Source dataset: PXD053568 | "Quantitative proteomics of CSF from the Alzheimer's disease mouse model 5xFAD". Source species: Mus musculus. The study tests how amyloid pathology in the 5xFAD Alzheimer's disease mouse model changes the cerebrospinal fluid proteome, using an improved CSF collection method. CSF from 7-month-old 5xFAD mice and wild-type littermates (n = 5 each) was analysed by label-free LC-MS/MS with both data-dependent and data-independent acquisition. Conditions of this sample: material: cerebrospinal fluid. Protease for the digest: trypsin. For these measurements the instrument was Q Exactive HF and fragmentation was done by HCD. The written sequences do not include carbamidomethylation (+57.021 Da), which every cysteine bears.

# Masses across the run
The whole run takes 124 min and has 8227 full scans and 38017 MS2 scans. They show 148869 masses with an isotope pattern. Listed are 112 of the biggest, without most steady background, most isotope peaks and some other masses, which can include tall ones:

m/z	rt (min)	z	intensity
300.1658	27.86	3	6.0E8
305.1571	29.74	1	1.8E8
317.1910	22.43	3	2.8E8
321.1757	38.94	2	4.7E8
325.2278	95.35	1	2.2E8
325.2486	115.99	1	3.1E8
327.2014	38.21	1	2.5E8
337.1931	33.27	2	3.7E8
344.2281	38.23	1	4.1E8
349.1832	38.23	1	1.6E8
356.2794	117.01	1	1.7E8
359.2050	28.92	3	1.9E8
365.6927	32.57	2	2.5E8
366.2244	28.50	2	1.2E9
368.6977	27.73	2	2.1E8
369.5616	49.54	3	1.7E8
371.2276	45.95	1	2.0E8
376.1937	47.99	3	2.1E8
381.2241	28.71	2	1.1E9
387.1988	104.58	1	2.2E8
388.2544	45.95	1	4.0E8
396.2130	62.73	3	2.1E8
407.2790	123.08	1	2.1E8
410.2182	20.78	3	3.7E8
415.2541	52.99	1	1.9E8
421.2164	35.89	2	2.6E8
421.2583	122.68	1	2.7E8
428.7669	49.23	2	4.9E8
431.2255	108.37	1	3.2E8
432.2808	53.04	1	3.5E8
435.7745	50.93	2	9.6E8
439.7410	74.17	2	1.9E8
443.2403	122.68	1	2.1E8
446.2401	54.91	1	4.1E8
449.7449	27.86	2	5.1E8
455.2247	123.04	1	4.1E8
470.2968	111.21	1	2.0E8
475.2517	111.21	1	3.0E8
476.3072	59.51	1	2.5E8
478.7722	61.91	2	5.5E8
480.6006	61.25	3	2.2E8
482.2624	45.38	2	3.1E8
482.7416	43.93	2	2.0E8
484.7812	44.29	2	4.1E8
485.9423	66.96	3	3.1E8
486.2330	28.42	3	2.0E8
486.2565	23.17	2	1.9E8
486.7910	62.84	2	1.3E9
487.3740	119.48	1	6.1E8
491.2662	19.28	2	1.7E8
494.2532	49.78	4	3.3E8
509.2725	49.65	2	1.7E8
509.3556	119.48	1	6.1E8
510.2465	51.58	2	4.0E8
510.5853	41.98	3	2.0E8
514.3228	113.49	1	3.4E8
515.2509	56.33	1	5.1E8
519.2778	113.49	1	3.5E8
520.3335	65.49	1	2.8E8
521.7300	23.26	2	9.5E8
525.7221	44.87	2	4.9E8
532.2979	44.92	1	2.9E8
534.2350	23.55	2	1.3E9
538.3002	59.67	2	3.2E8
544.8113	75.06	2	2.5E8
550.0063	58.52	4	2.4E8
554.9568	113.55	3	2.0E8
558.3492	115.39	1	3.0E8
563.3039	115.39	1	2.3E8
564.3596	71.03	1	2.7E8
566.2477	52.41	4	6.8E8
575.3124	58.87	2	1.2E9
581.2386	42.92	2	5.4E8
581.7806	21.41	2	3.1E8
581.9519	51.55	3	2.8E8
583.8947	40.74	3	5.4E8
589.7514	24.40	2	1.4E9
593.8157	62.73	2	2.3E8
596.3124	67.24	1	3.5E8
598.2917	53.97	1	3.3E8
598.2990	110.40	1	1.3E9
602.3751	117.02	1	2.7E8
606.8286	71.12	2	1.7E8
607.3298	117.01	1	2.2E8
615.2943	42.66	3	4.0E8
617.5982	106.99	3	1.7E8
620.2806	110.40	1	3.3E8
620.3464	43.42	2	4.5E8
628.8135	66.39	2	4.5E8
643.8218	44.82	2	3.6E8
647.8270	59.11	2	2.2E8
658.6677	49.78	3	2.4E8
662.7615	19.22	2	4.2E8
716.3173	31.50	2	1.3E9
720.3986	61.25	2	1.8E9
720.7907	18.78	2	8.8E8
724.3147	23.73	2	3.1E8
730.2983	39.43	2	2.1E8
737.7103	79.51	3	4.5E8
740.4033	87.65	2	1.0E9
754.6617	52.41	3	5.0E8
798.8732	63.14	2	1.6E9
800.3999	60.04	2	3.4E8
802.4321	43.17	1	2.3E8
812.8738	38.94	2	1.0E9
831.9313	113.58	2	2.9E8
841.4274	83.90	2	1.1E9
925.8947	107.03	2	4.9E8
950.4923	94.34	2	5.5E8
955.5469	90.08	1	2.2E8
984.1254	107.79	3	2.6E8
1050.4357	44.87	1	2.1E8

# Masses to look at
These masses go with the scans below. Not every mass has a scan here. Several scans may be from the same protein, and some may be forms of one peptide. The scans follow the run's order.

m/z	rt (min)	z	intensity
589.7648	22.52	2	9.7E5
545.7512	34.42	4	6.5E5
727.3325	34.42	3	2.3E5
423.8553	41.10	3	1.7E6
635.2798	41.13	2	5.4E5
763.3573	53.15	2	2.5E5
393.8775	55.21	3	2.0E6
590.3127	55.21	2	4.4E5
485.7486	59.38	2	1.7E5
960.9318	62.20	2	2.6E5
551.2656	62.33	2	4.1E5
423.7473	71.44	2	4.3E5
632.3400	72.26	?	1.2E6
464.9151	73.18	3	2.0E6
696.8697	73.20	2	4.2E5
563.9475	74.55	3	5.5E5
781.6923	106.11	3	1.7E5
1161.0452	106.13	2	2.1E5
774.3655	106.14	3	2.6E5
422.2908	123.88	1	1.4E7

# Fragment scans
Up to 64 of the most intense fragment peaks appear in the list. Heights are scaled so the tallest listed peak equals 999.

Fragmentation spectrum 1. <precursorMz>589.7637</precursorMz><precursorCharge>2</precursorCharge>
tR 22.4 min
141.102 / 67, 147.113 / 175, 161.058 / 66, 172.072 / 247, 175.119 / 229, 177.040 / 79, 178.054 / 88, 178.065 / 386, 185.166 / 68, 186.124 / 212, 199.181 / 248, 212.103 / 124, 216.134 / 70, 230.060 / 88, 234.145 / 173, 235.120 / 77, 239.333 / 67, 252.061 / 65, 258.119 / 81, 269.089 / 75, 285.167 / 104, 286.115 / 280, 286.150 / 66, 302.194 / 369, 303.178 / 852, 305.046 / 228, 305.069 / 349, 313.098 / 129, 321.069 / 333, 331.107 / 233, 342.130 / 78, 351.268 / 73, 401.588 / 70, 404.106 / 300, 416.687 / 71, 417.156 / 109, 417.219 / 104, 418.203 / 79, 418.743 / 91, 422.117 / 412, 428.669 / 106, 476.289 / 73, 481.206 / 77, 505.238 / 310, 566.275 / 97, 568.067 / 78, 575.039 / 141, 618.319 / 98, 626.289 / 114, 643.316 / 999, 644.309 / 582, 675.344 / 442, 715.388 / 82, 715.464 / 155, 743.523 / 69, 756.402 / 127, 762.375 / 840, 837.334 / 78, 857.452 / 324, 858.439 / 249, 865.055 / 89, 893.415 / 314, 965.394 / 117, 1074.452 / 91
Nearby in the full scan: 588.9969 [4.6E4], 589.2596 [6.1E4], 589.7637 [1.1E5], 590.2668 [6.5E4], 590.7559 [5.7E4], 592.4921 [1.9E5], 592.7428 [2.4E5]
Match: NGNMSGISDQR
Match probability: 99%
Fragment matches: y1 at 175.12 | y2 at 303.18 | y3 at 418.20 | y4 at 505.24 | y5 at 618.32 | y6 at 675.34 | y7 at 762.38 | y8 at 893.42 | b2 at 172.07 | b3 at 286.12 | b4 at 417.16 | y2-H2O at 285.17 | y2-NH3 at 286.15 | b3-NH3 at 269.09 | a3 at 258.12

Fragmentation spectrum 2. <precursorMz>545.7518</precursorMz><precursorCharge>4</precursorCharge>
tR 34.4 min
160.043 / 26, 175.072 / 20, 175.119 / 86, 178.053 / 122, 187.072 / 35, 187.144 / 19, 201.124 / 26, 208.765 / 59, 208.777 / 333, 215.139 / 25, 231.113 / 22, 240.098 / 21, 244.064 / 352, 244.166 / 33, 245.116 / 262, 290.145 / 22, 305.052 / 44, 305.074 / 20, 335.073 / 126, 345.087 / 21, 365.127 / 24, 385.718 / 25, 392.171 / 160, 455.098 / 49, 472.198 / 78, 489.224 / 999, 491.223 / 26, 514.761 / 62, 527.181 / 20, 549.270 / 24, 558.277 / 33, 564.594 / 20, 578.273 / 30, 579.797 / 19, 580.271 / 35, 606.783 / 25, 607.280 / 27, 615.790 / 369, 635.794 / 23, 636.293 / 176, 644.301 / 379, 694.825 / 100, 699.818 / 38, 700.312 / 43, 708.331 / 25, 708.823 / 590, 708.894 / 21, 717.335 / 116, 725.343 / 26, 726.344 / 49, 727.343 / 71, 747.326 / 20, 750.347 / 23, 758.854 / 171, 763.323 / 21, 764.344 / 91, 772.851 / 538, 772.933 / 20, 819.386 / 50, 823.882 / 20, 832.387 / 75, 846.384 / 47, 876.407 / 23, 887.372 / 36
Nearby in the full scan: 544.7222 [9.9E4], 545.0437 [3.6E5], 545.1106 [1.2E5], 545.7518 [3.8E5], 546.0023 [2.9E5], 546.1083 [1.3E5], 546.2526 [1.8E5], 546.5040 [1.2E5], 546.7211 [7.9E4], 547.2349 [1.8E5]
Match: RSEQLREESDGEQFPGCR
Match probability: 99%
Fragment matches: y1 at 175.12 | y3 at 392.17 | y4 at 489.22 | y4++ at 245.12 | y5 at 636.29 | b6++ at 385.72 | b8++ at 514.76 | b9++ at 558.28 | b10++ at 615.79 | b11++ at 644.30 | b12++ at 708.82 | b13++ at 772.85 | b14++ at 846.38 | b14+++ at 564.59 | y4-NH3 at 472.20 | y6-NH3 at 747.33 | b9-H2O++ at 549.27 | b10-H2O++ at 606.78 | b10-NH3++ at 607.28 | b11-NH3++ at 635.79 | b12-H2O++ at 699.82 | b12-NH3++ at 700.31 | GE internal at 187.07

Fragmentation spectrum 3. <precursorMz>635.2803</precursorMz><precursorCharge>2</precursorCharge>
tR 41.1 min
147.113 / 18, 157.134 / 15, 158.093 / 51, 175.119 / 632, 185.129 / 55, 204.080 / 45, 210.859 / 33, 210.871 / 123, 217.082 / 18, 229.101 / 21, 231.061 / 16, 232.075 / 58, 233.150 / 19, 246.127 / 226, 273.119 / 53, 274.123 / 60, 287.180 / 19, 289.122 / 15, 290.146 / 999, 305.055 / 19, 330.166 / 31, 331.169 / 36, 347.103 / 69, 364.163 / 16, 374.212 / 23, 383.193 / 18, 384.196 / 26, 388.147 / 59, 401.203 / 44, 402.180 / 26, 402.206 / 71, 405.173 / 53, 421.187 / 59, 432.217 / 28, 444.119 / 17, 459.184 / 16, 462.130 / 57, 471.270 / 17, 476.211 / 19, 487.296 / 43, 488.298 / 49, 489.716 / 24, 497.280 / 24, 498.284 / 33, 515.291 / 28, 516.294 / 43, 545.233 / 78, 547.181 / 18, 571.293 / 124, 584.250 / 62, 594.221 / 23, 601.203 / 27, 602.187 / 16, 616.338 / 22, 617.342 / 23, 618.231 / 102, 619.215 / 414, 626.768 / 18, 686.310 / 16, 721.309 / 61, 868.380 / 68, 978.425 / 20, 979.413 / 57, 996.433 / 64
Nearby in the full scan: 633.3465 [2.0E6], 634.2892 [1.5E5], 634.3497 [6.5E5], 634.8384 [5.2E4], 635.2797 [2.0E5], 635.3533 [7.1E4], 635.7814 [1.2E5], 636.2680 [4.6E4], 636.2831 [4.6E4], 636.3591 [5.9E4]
Match: CIQFHYGGCK
Match probability: 99%
Fragment matches: y1 at 147.11 | y3 at 364.16 | y4 at 421.19 | y5 at 584.25 | y6 at 721.31 | y7 at 868.38 | y8 at 996.43 | b2 at 274.12 | b3 at 402.18 | b5 at 686.31 | y8-NH3 at 979.41 | a2 at 246.13 | precursor-NH3++ at 626.77

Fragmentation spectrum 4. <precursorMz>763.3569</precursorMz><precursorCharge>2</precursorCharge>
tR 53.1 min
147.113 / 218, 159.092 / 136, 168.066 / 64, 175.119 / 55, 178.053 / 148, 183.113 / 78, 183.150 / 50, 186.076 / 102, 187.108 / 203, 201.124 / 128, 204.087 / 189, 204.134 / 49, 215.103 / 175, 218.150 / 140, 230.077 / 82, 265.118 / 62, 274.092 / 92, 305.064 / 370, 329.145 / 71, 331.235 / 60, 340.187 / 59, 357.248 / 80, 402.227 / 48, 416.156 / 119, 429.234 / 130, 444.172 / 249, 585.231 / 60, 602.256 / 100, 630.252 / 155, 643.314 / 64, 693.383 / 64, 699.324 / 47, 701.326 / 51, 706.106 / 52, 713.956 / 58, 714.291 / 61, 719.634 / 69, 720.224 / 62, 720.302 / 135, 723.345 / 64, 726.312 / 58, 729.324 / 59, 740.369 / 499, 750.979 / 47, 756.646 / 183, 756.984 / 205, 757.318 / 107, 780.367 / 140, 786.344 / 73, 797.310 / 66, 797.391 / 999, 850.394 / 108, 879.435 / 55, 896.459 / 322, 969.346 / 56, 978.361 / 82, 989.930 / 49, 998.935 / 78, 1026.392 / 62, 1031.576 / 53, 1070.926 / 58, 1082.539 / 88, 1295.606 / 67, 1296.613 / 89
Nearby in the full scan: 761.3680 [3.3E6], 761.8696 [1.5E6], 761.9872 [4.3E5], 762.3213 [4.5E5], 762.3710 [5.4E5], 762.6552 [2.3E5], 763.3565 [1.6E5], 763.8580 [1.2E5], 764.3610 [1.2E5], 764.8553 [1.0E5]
Match: DVNDWVGPPNNNGK
Match probability: 99%
Fragment matches: y1 at 147.11 | y2 at 204.13 | y6 at 643.31 | y7 at 740.37 | y8 at 797.39 | y9 at 896.46 | y10 at 1082.54 | b2 at 215.10 | b3 at 329.15 | b4 at 444.17 | b5 at 630.25 | b6 at 729.32 | b7 at 786.34 | y7-NH3 at 723.35 | y8-NH3 at 780.37 | y9-NH3 at 879.44 | a2 at 187.11 | a5 at 602.26 | a6 at 701.33 | ND internal at 230.08 | NDW internal at 416.16 | imm(W) at 159.09

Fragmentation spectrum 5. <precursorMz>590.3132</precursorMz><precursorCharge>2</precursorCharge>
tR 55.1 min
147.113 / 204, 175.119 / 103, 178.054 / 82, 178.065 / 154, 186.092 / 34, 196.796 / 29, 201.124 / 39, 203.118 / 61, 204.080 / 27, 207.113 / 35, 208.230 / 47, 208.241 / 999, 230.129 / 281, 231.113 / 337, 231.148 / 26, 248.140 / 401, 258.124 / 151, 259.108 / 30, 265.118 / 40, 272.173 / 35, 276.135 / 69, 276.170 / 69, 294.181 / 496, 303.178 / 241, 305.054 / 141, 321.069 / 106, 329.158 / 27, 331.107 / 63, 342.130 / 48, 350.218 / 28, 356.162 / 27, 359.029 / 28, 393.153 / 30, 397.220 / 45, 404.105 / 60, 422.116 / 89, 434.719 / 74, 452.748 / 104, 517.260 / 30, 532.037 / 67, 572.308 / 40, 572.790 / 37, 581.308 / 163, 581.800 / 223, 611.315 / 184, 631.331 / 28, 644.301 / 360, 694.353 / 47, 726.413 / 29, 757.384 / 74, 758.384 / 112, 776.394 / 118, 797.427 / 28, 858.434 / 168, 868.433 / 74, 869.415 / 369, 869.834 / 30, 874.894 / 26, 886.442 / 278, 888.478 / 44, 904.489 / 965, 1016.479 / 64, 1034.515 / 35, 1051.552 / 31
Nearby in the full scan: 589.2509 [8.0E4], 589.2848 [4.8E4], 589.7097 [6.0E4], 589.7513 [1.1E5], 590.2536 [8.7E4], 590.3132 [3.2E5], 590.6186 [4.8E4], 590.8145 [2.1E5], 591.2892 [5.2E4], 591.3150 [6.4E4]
Match: QFPIREDFK
Match probability: 95%
Fragment matches: y1 at 147.11 | y2 at 294.18 | y5 at 694.35 | y7 at 904.49 | y7++ at 452.75 | y8 at 1051.55 | b2 at 276.14 | b7 at 886.44 | b8++ at 517.26 | y2-H2O at 276.17 | b2-H2O at 258.12 | b2-NH3 at 259.11 | b3-NH3 at 356.16 | b7-H2O at 868.43 | b7-NH3 at 869.42 | b7-H2O++ at 434.72 | b8-NH3 at 1016.48 | a2 at 248.14 | precursor-H2O++ at 581.31 | precursor-NH3++ at 581.80 | PIRED internal at 611.32 | PIREDF internal at 758.38
Another precursor seems to contribute: CCTLPEDQR, 2+, precursor 589.75. Ions: y1 at 175.12 | y2 at 303.18 | b2 at 321.07 | b3 at 422.12 | y5 at 644.30 | y6 at 757.38 | y7 at 858.43

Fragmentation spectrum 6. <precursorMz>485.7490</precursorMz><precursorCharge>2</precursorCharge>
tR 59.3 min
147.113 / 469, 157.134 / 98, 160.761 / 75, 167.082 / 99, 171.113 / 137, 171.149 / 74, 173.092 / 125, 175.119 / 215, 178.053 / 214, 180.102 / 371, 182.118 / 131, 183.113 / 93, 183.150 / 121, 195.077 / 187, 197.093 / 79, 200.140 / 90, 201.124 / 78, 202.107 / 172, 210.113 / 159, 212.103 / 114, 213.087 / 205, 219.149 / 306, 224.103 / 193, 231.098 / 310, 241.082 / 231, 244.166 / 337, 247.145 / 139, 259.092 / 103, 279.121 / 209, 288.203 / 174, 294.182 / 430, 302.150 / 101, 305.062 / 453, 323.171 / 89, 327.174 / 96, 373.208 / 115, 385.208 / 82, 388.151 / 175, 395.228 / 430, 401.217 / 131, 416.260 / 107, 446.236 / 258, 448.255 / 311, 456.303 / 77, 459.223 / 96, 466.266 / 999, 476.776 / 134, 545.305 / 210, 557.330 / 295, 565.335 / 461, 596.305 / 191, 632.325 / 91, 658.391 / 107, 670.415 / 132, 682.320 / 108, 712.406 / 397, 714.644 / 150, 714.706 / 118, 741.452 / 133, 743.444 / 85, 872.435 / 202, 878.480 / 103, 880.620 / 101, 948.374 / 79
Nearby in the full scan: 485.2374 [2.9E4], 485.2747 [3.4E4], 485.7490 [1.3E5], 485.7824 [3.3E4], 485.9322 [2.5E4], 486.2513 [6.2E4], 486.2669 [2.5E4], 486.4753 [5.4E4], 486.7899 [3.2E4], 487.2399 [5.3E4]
Match: EEFVATFK
Match probability: 99%
Fragment matches: y1 at 147.11 | y2 at 294.18 | y3 at 395.23 | y4 at 466.27 | y5 at 565.34 | y6 at 712.41 | b2 at 259.09 | y4-H2O at 448.26 | b2-H2O at 241.08 | b3-H2O at 388.15 | a2 at 231.10

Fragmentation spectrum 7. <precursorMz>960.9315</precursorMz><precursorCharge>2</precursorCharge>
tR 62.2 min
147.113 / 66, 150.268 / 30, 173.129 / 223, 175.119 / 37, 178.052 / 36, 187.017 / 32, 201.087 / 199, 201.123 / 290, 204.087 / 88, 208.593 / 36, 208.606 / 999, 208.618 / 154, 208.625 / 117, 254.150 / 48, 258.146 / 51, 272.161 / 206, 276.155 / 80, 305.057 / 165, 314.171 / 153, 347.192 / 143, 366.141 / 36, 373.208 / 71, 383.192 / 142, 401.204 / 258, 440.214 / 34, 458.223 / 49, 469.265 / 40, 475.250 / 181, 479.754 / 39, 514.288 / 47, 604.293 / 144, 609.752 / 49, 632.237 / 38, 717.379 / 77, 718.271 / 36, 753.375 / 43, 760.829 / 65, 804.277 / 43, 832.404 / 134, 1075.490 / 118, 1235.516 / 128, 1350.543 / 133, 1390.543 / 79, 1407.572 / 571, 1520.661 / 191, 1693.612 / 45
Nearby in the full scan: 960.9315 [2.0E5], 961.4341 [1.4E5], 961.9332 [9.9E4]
Match: SLAELGDCNEDLEQAEK
Match probability: 99%
Fragment matches: y1 at 147.11 | y2 at 276.16 | y3 at 347.19 | y4 at 475.25 | y5 at 604.29 | y6 at 717.38 | y7 at 832.40 | y9 at 1075.49 | y10 at 1235.52 | y11 at 1350.54 | y12 at 1407.57 | y13 at 1520.66 | y13++ at 760.83 | b2 at 201.12 | b3 at 272.16 | b4 at 401.20 | b5 at 514.29 | y2-H2O at 258.15 | y4-NH3 at 458.22 | y10-NH3++ at 609.75 | y12-NH3 at 1390.54 | b3-H2O at 254.15 | b4-H2O at 383.19 | a2 at 173.13 | a4 at 373.21 | AE internal at 201.09 | LAE internal at 314.17

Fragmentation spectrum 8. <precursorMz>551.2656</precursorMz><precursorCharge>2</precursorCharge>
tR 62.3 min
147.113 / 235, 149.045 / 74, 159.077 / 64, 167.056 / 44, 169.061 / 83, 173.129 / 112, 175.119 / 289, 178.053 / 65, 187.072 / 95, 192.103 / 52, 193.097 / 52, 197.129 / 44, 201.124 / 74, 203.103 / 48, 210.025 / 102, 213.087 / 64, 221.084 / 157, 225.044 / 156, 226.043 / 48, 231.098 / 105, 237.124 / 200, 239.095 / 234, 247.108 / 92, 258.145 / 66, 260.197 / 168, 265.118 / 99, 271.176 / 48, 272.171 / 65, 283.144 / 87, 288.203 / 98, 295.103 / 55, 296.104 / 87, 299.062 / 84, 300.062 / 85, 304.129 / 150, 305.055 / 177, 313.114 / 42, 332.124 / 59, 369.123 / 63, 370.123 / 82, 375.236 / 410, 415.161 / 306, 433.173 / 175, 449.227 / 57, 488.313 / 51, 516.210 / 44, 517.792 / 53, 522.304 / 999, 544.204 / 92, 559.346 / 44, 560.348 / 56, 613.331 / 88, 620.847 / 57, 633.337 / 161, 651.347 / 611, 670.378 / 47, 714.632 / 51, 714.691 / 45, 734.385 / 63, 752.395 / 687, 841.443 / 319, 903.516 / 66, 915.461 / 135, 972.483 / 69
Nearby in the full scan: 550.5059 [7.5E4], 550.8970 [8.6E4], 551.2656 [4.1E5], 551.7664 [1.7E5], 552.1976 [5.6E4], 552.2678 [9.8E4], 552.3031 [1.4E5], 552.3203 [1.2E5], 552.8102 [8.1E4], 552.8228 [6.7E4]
Match: EGYTEFSLR
Match probability: 99%
Fragment matches: y1 at 175.12 | y2 at 288.20 | y3 at 375.24 | y4 at 522.30 | y5 at 651.35 | y6 at 752.40 | y7 at 915.46 | y8 at 972.48 | b2 at 187.07 | y2-NH3 at 271.18 | y5-H2O at 633.34 | y6-H2O at 734.39 | y7-H2O++ at 449.23 | b2-H2O at 169.06 | b3-H2O at 332.12 | b4-H2O at 433.17 | a2 at 159.08 | SL-CO internal at 173.13 | SL internal at 201.12 | TE-CO internal at 203.10 | TE-H2O internal at 213.09 | TE internal at 231.10 | YT-CO internal at 237.12 | YT-H2O internal at 247.11 | YT internal at 265.12

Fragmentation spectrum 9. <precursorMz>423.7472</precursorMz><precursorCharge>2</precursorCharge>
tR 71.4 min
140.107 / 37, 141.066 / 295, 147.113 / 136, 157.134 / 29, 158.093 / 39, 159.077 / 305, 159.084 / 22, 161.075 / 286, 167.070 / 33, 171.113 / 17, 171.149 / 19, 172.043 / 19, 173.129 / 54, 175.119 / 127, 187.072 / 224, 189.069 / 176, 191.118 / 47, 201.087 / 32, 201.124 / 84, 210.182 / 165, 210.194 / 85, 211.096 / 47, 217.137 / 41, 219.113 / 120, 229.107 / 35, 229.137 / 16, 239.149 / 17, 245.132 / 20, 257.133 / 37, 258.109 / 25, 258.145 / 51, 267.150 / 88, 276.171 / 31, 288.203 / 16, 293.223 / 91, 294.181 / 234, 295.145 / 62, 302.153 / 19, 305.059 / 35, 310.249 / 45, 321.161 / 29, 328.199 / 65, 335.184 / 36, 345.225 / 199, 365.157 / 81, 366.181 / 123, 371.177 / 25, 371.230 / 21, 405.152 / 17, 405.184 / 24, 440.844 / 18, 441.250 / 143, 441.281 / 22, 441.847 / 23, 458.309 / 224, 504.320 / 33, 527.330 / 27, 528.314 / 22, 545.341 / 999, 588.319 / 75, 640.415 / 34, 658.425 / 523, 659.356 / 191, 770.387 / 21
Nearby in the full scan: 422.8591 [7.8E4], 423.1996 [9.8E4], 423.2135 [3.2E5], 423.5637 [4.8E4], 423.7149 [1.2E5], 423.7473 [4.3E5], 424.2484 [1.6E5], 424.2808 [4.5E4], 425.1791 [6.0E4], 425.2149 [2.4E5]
Match: GMISLGLR
Match probability: 99%
Fragment matches: y1 at 175.12 | y2 at 288.20 | y3 at 345.23 | y4 at 458.31 | y5 at 545.34 | y6 at 658.43 | b2 at 189.07 | b3 at 302.15 | y1-NH3 at 158.09 | y3-NH3 at 328.20 | y4-NH3 at 441.28 | y5-H2O at 527.33 | y5-NH3 at 528.31 | y6-H2O at 640.42 | b4-H2O at 371.18 | a2 at 161.08 | LG internal at 171.11 | IS-CO internal at 173.13 | IS internal at 201.12 | MI-CO internal at 217.14 | MI internal at 245.13 | SLG internal at 258.15 | ISLG internal at 371.23

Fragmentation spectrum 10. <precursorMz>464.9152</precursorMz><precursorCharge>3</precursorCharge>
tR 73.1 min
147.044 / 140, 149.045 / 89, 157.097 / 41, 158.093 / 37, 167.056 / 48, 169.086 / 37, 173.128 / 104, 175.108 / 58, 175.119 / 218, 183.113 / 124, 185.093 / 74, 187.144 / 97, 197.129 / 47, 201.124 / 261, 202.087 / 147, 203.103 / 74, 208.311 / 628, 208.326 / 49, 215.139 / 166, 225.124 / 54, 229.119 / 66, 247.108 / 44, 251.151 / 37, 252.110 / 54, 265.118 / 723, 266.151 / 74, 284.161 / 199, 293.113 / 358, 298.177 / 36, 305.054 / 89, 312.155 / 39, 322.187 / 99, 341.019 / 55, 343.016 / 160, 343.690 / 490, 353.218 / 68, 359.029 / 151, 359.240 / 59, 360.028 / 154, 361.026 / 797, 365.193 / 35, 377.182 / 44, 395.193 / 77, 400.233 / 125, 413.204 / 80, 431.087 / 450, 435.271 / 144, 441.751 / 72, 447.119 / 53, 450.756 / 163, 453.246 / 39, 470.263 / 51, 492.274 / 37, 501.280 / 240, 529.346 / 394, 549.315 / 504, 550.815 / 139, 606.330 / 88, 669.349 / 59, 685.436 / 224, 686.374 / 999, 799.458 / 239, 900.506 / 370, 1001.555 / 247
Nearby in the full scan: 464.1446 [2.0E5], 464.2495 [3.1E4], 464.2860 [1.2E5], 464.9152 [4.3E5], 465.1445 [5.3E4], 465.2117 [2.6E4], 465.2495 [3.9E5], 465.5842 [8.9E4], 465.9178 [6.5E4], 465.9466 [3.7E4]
Match: YEVTTIHNLFR
Match probability: 99%
Fragment matches: y1 at 175.12 | y2 at 322.19 | y3 at 435.27 | y4 at 549.32 | y5 at 686.37 | y5++ at 343.69 | y6 at 799.46 | y6++ at 400.23 | y7 at 900.51 | y7++ at 450.76 | y8 at 1001.56 | y8++ at 501.28 | y9++ at 550.82 | b2 at 293.11 | y1-NH3 at 158.09 | y5-NH3 at 669.35 | y7-H2O++ at 441.75 | y8-H2O++ at 492.27 | y10-H2O++ at 606.33 | a2 at 265.12 | VT-CO internal at 173.13 | TT-CO internal at 175.11 | VT-H2O internal at 183.11 | TT-H2O internal at 185.09 | TI-CO internal at 187.14 | TI-H2O internal at 197.13 | VT internal at 201.12 | TT internal at 203.10 | TI internal at 215.14 | EV internal at 229.12 | IH internal at 251.15 | HN internal at 252.11 | IHN internal at 365.19 | TTIH internal at 453.25

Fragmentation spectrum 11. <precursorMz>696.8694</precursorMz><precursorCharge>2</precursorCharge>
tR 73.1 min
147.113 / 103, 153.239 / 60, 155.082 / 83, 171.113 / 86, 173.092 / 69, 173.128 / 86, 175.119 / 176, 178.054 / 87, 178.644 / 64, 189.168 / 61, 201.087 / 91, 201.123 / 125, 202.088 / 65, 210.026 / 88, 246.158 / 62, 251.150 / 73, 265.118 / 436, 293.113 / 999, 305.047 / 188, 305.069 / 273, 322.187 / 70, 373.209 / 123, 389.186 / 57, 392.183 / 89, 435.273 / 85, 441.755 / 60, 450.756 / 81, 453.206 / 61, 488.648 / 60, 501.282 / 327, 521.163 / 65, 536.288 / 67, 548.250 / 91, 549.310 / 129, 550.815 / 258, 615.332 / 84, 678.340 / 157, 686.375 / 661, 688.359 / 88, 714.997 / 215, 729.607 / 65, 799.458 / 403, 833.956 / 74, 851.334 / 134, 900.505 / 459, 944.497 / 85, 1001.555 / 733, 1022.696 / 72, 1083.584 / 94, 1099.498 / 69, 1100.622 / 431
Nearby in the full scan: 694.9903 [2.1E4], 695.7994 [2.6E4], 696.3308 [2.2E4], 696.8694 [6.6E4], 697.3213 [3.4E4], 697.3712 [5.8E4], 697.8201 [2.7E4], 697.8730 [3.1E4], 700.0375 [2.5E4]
Same neutral mass as scan 10, in a different charge state and at about the same time. The peaks in common include scan 10's y4, y5, y6, y7, y7++, y8, y8++ and y9++.
Match: YEVTTIHNLFR
Match probability: 99%
Fragment matches: y1 at 175.12 | y2 at 322.19 | y3 at 435.27 | y4 at 549.31 | y5 at 686.38 | y6 at 799.46 | y7 at 900.51 | y7++ at 450.76 | y8 at 1001.56 | y8++ at 501.28 | y9 at 1100.62 | y9++ at 550.82 | y10++ at 615.33 | b2 at 293.11 | b3 at 392.18 | y7-H2O++ at 441.76 | a2 at 265.12 | precursor-NH3++ at 688.36 | VT-CO internal at 173.13 | VT internal at 201.12 | IH internal at 251.15

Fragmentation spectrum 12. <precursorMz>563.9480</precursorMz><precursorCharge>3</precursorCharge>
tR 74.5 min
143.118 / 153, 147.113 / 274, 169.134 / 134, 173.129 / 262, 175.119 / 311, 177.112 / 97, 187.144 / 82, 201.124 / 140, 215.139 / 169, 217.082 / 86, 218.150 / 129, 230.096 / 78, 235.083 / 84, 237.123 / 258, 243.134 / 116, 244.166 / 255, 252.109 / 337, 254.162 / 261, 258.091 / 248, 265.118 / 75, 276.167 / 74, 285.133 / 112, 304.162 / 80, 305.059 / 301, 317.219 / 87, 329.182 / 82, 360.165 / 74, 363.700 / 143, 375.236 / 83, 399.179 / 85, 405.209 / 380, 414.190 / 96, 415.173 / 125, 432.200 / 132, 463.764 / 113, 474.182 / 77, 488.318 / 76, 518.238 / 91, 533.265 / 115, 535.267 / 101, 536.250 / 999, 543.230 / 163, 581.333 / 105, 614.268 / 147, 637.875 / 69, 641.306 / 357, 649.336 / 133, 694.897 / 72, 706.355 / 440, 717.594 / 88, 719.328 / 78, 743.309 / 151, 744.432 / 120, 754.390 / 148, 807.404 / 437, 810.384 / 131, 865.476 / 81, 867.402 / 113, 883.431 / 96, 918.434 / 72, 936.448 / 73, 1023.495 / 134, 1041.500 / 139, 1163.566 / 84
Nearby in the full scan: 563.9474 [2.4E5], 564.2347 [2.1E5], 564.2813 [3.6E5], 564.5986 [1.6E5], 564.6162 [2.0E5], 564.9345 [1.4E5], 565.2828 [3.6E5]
Match: LEFHNIETGIMTER
Match probability: 99%
Fragment matches: y1 at 175.12 | y2 at 304.16 | y3 at 405.21 | y4 at 536.25 | y5 at 649.34 | y6 at 706.36 | y7 at 807.40 | y8 at 936.45 | y10 at 1163.57 | b2 at 243.13 | b5 at 641.31 | b6 at 754.39 | b7 at 883.43 | b9 at 1041.50 | y4-H2O at 518.24 | y8-H2O at 918.43 | b9-H2O at 1023.50 | a2 at 215.14 | HN internal at 252.11 | FH internal at 285.13 | FHN internal at 399.18

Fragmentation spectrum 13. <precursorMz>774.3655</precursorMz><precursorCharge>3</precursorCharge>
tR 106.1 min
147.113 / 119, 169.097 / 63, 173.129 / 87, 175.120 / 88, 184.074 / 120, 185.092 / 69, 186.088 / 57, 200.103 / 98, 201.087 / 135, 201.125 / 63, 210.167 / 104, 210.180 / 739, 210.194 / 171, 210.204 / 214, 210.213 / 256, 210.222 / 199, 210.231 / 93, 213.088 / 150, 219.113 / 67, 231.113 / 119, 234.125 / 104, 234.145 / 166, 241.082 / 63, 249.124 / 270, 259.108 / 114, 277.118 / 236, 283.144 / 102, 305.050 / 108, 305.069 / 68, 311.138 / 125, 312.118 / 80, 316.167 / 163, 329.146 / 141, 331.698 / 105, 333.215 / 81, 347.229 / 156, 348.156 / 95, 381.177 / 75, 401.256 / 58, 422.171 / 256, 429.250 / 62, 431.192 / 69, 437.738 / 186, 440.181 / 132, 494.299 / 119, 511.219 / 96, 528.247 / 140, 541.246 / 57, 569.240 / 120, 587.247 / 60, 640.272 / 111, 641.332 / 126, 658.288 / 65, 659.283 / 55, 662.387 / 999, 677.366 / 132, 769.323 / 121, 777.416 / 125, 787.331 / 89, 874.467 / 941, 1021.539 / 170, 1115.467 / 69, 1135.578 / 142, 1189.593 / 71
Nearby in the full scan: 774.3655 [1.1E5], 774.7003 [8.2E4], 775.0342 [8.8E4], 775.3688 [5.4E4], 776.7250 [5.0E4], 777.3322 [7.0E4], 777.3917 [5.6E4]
Match: EFYFAEAQEANFPDPAFISK
Match probability: 99%
Fragment matches: y1 at 147.11 | y2 at 234.15 | y3 at 347.23 | y4 at 494.30 | y6 at 662.39 | y6++ at 331.70 | y7 at 777.42 | y8 at 874.47 | y8++ at 437.74 | y9 at 1021.54 | y10 at 1135.58 | b2 at 277.12 | b3 at 440.18 | b4 at 587.25 | b5 at 658.29 | b6 at 787.33 | b9 at 1115.47 | y11-NH3 at 1189.59 | b2-H2O at 259.11 | b3-H2O at 422.17 | b4-H2O at 569.24 | b5-H2O at 640.27 | b6-H2O at 769.32 | a2 at 249.12 | PA internal at 169.10 | IS-CO internal at 173.13 | PD-CO internal at 185.09 | AN internal at 186.09 | AQ internal at 200.10 | AE internal at 201.09 | IS internal at 201.13 | PD internal at 213.09 | FA internal at 219.11 | FY-CO internal at 283.14 | FY internal at 311.14 | PAF internal at 316.17 | EAQ internal at 329.15 | FAE internal at 348.16 | PDPA internal at 381.18 | PAFI internal at 429.25 | DPAF internal at 431.19 | YFAE internal at 511.22 | PDPAF internal at 528.25 | PDPAFI internal at 641.33

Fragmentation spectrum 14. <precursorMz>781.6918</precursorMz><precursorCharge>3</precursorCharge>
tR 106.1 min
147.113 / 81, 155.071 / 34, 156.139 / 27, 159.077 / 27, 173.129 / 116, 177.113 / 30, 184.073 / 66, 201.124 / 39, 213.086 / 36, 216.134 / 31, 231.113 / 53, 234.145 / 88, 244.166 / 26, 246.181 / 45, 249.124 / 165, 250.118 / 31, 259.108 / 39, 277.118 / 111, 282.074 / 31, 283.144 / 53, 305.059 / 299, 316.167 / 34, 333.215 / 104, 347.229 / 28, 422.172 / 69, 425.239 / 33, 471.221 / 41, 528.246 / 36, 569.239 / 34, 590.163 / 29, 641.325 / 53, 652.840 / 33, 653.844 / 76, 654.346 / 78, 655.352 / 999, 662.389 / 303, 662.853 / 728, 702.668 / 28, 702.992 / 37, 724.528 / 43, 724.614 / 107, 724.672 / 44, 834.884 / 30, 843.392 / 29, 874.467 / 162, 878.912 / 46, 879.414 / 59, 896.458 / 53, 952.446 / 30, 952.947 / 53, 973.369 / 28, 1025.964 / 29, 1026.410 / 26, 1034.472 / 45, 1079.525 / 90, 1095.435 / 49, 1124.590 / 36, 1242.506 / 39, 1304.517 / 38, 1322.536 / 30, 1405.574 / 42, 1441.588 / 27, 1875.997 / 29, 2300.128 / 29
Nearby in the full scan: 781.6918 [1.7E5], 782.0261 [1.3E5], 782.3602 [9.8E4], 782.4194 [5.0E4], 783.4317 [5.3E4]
Against scan 13, this peptide measures about 21.98 Da heavier. Recurring here: that scan's b2, y1, y2, y3, y6 and y8.
Match: EFYFAEAQEANFPDPAFISK with a sodium ion in place of a proton (+21.982 Da); the site is not settled
Match probability: 90%
Fragment matches: y1 at 147.11 | y2 at 234.15 | y3 at 347.23 | y6 at 662.39 | y8 at 874.47 | y15++ at 843.39 | y16++ at 878.91 | y17++ at 952.45 | b2 at 277.12 | b11 at 1322.54 | y2-H2O at 216.13 | y15-NH3++ at 834.88 | b2-H2O at 259.11 | b3-H2O at 422.17 | b4-H2O at 569.24 | b11-H2O at 1304.52 | a2 at 249.12 | PAF internal at 316.17 | PDPAF internal at 528.25 | y16++ 13C at 879.41 | y17++ 13C at 952.95

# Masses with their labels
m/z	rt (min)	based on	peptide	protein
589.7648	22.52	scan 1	NGNMSGISDQR	Serpind1
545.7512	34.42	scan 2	RSEQLREESDGEQFPGCR	Spon1
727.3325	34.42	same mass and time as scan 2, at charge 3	RSEQLREESDGEQFPGCR	Spon1
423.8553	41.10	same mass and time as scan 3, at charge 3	CIQFHYGGCK	Ambp
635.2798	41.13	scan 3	CIQFHYGGCK	Ambp
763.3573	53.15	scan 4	DVNDWVGPPNNNGK	Amy1
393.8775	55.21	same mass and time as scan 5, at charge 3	QFPIREDFK	Serpind1
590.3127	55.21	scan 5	QFPIREDFK	Serpind1
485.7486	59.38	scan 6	EEFVATFK	Nrxn2
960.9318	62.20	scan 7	SLAELGDCNEDLEQAEK	Spon1
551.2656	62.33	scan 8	EGYTEFSLR	Spon1
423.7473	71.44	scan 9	GMISLGLR	Serpind1
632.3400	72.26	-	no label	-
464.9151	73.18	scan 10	YEVTTIHNLFR	Serpind1
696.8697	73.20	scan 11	YEVTTIHNLFR	Serpind1
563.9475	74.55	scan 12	LEFHNIETGIMTER	Nrxn2
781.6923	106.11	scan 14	EFYFAEAQEANFPDPAFISK with a sodium ion in place of a proton (+21.982 Da) (unlocalised)	Serpind1
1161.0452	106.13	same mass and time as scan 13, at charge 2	EFYFAEAQEANFPDPAFISK	Serpind1
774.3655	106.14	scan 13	EFYFAEAQEANFPDPAFISK	Serpind1
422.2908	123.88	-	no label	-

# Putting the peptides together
- Scans 1, 5, 9, 10, 11, 13 and 14: 5 peptides of Heparin cofactor 2 (Serpind1, P49182). These scans cover residues 142-149, 172-182, 208-216, 221-240 and 400-410 of its 478 residues.
- Scans 2, 7 and 8: 3 peptides of Spondin-1 (Spon1, Q8VCC9). These scans cover residues 56-64, 643-659 and 739-756 of its 807 residues.
- Scans 6 and 12: 2 peptides of Neurexin-2 (Nrxn2, E9Q7X7). These scans cover residues 286-293 and 855-868 of its 1710 residues.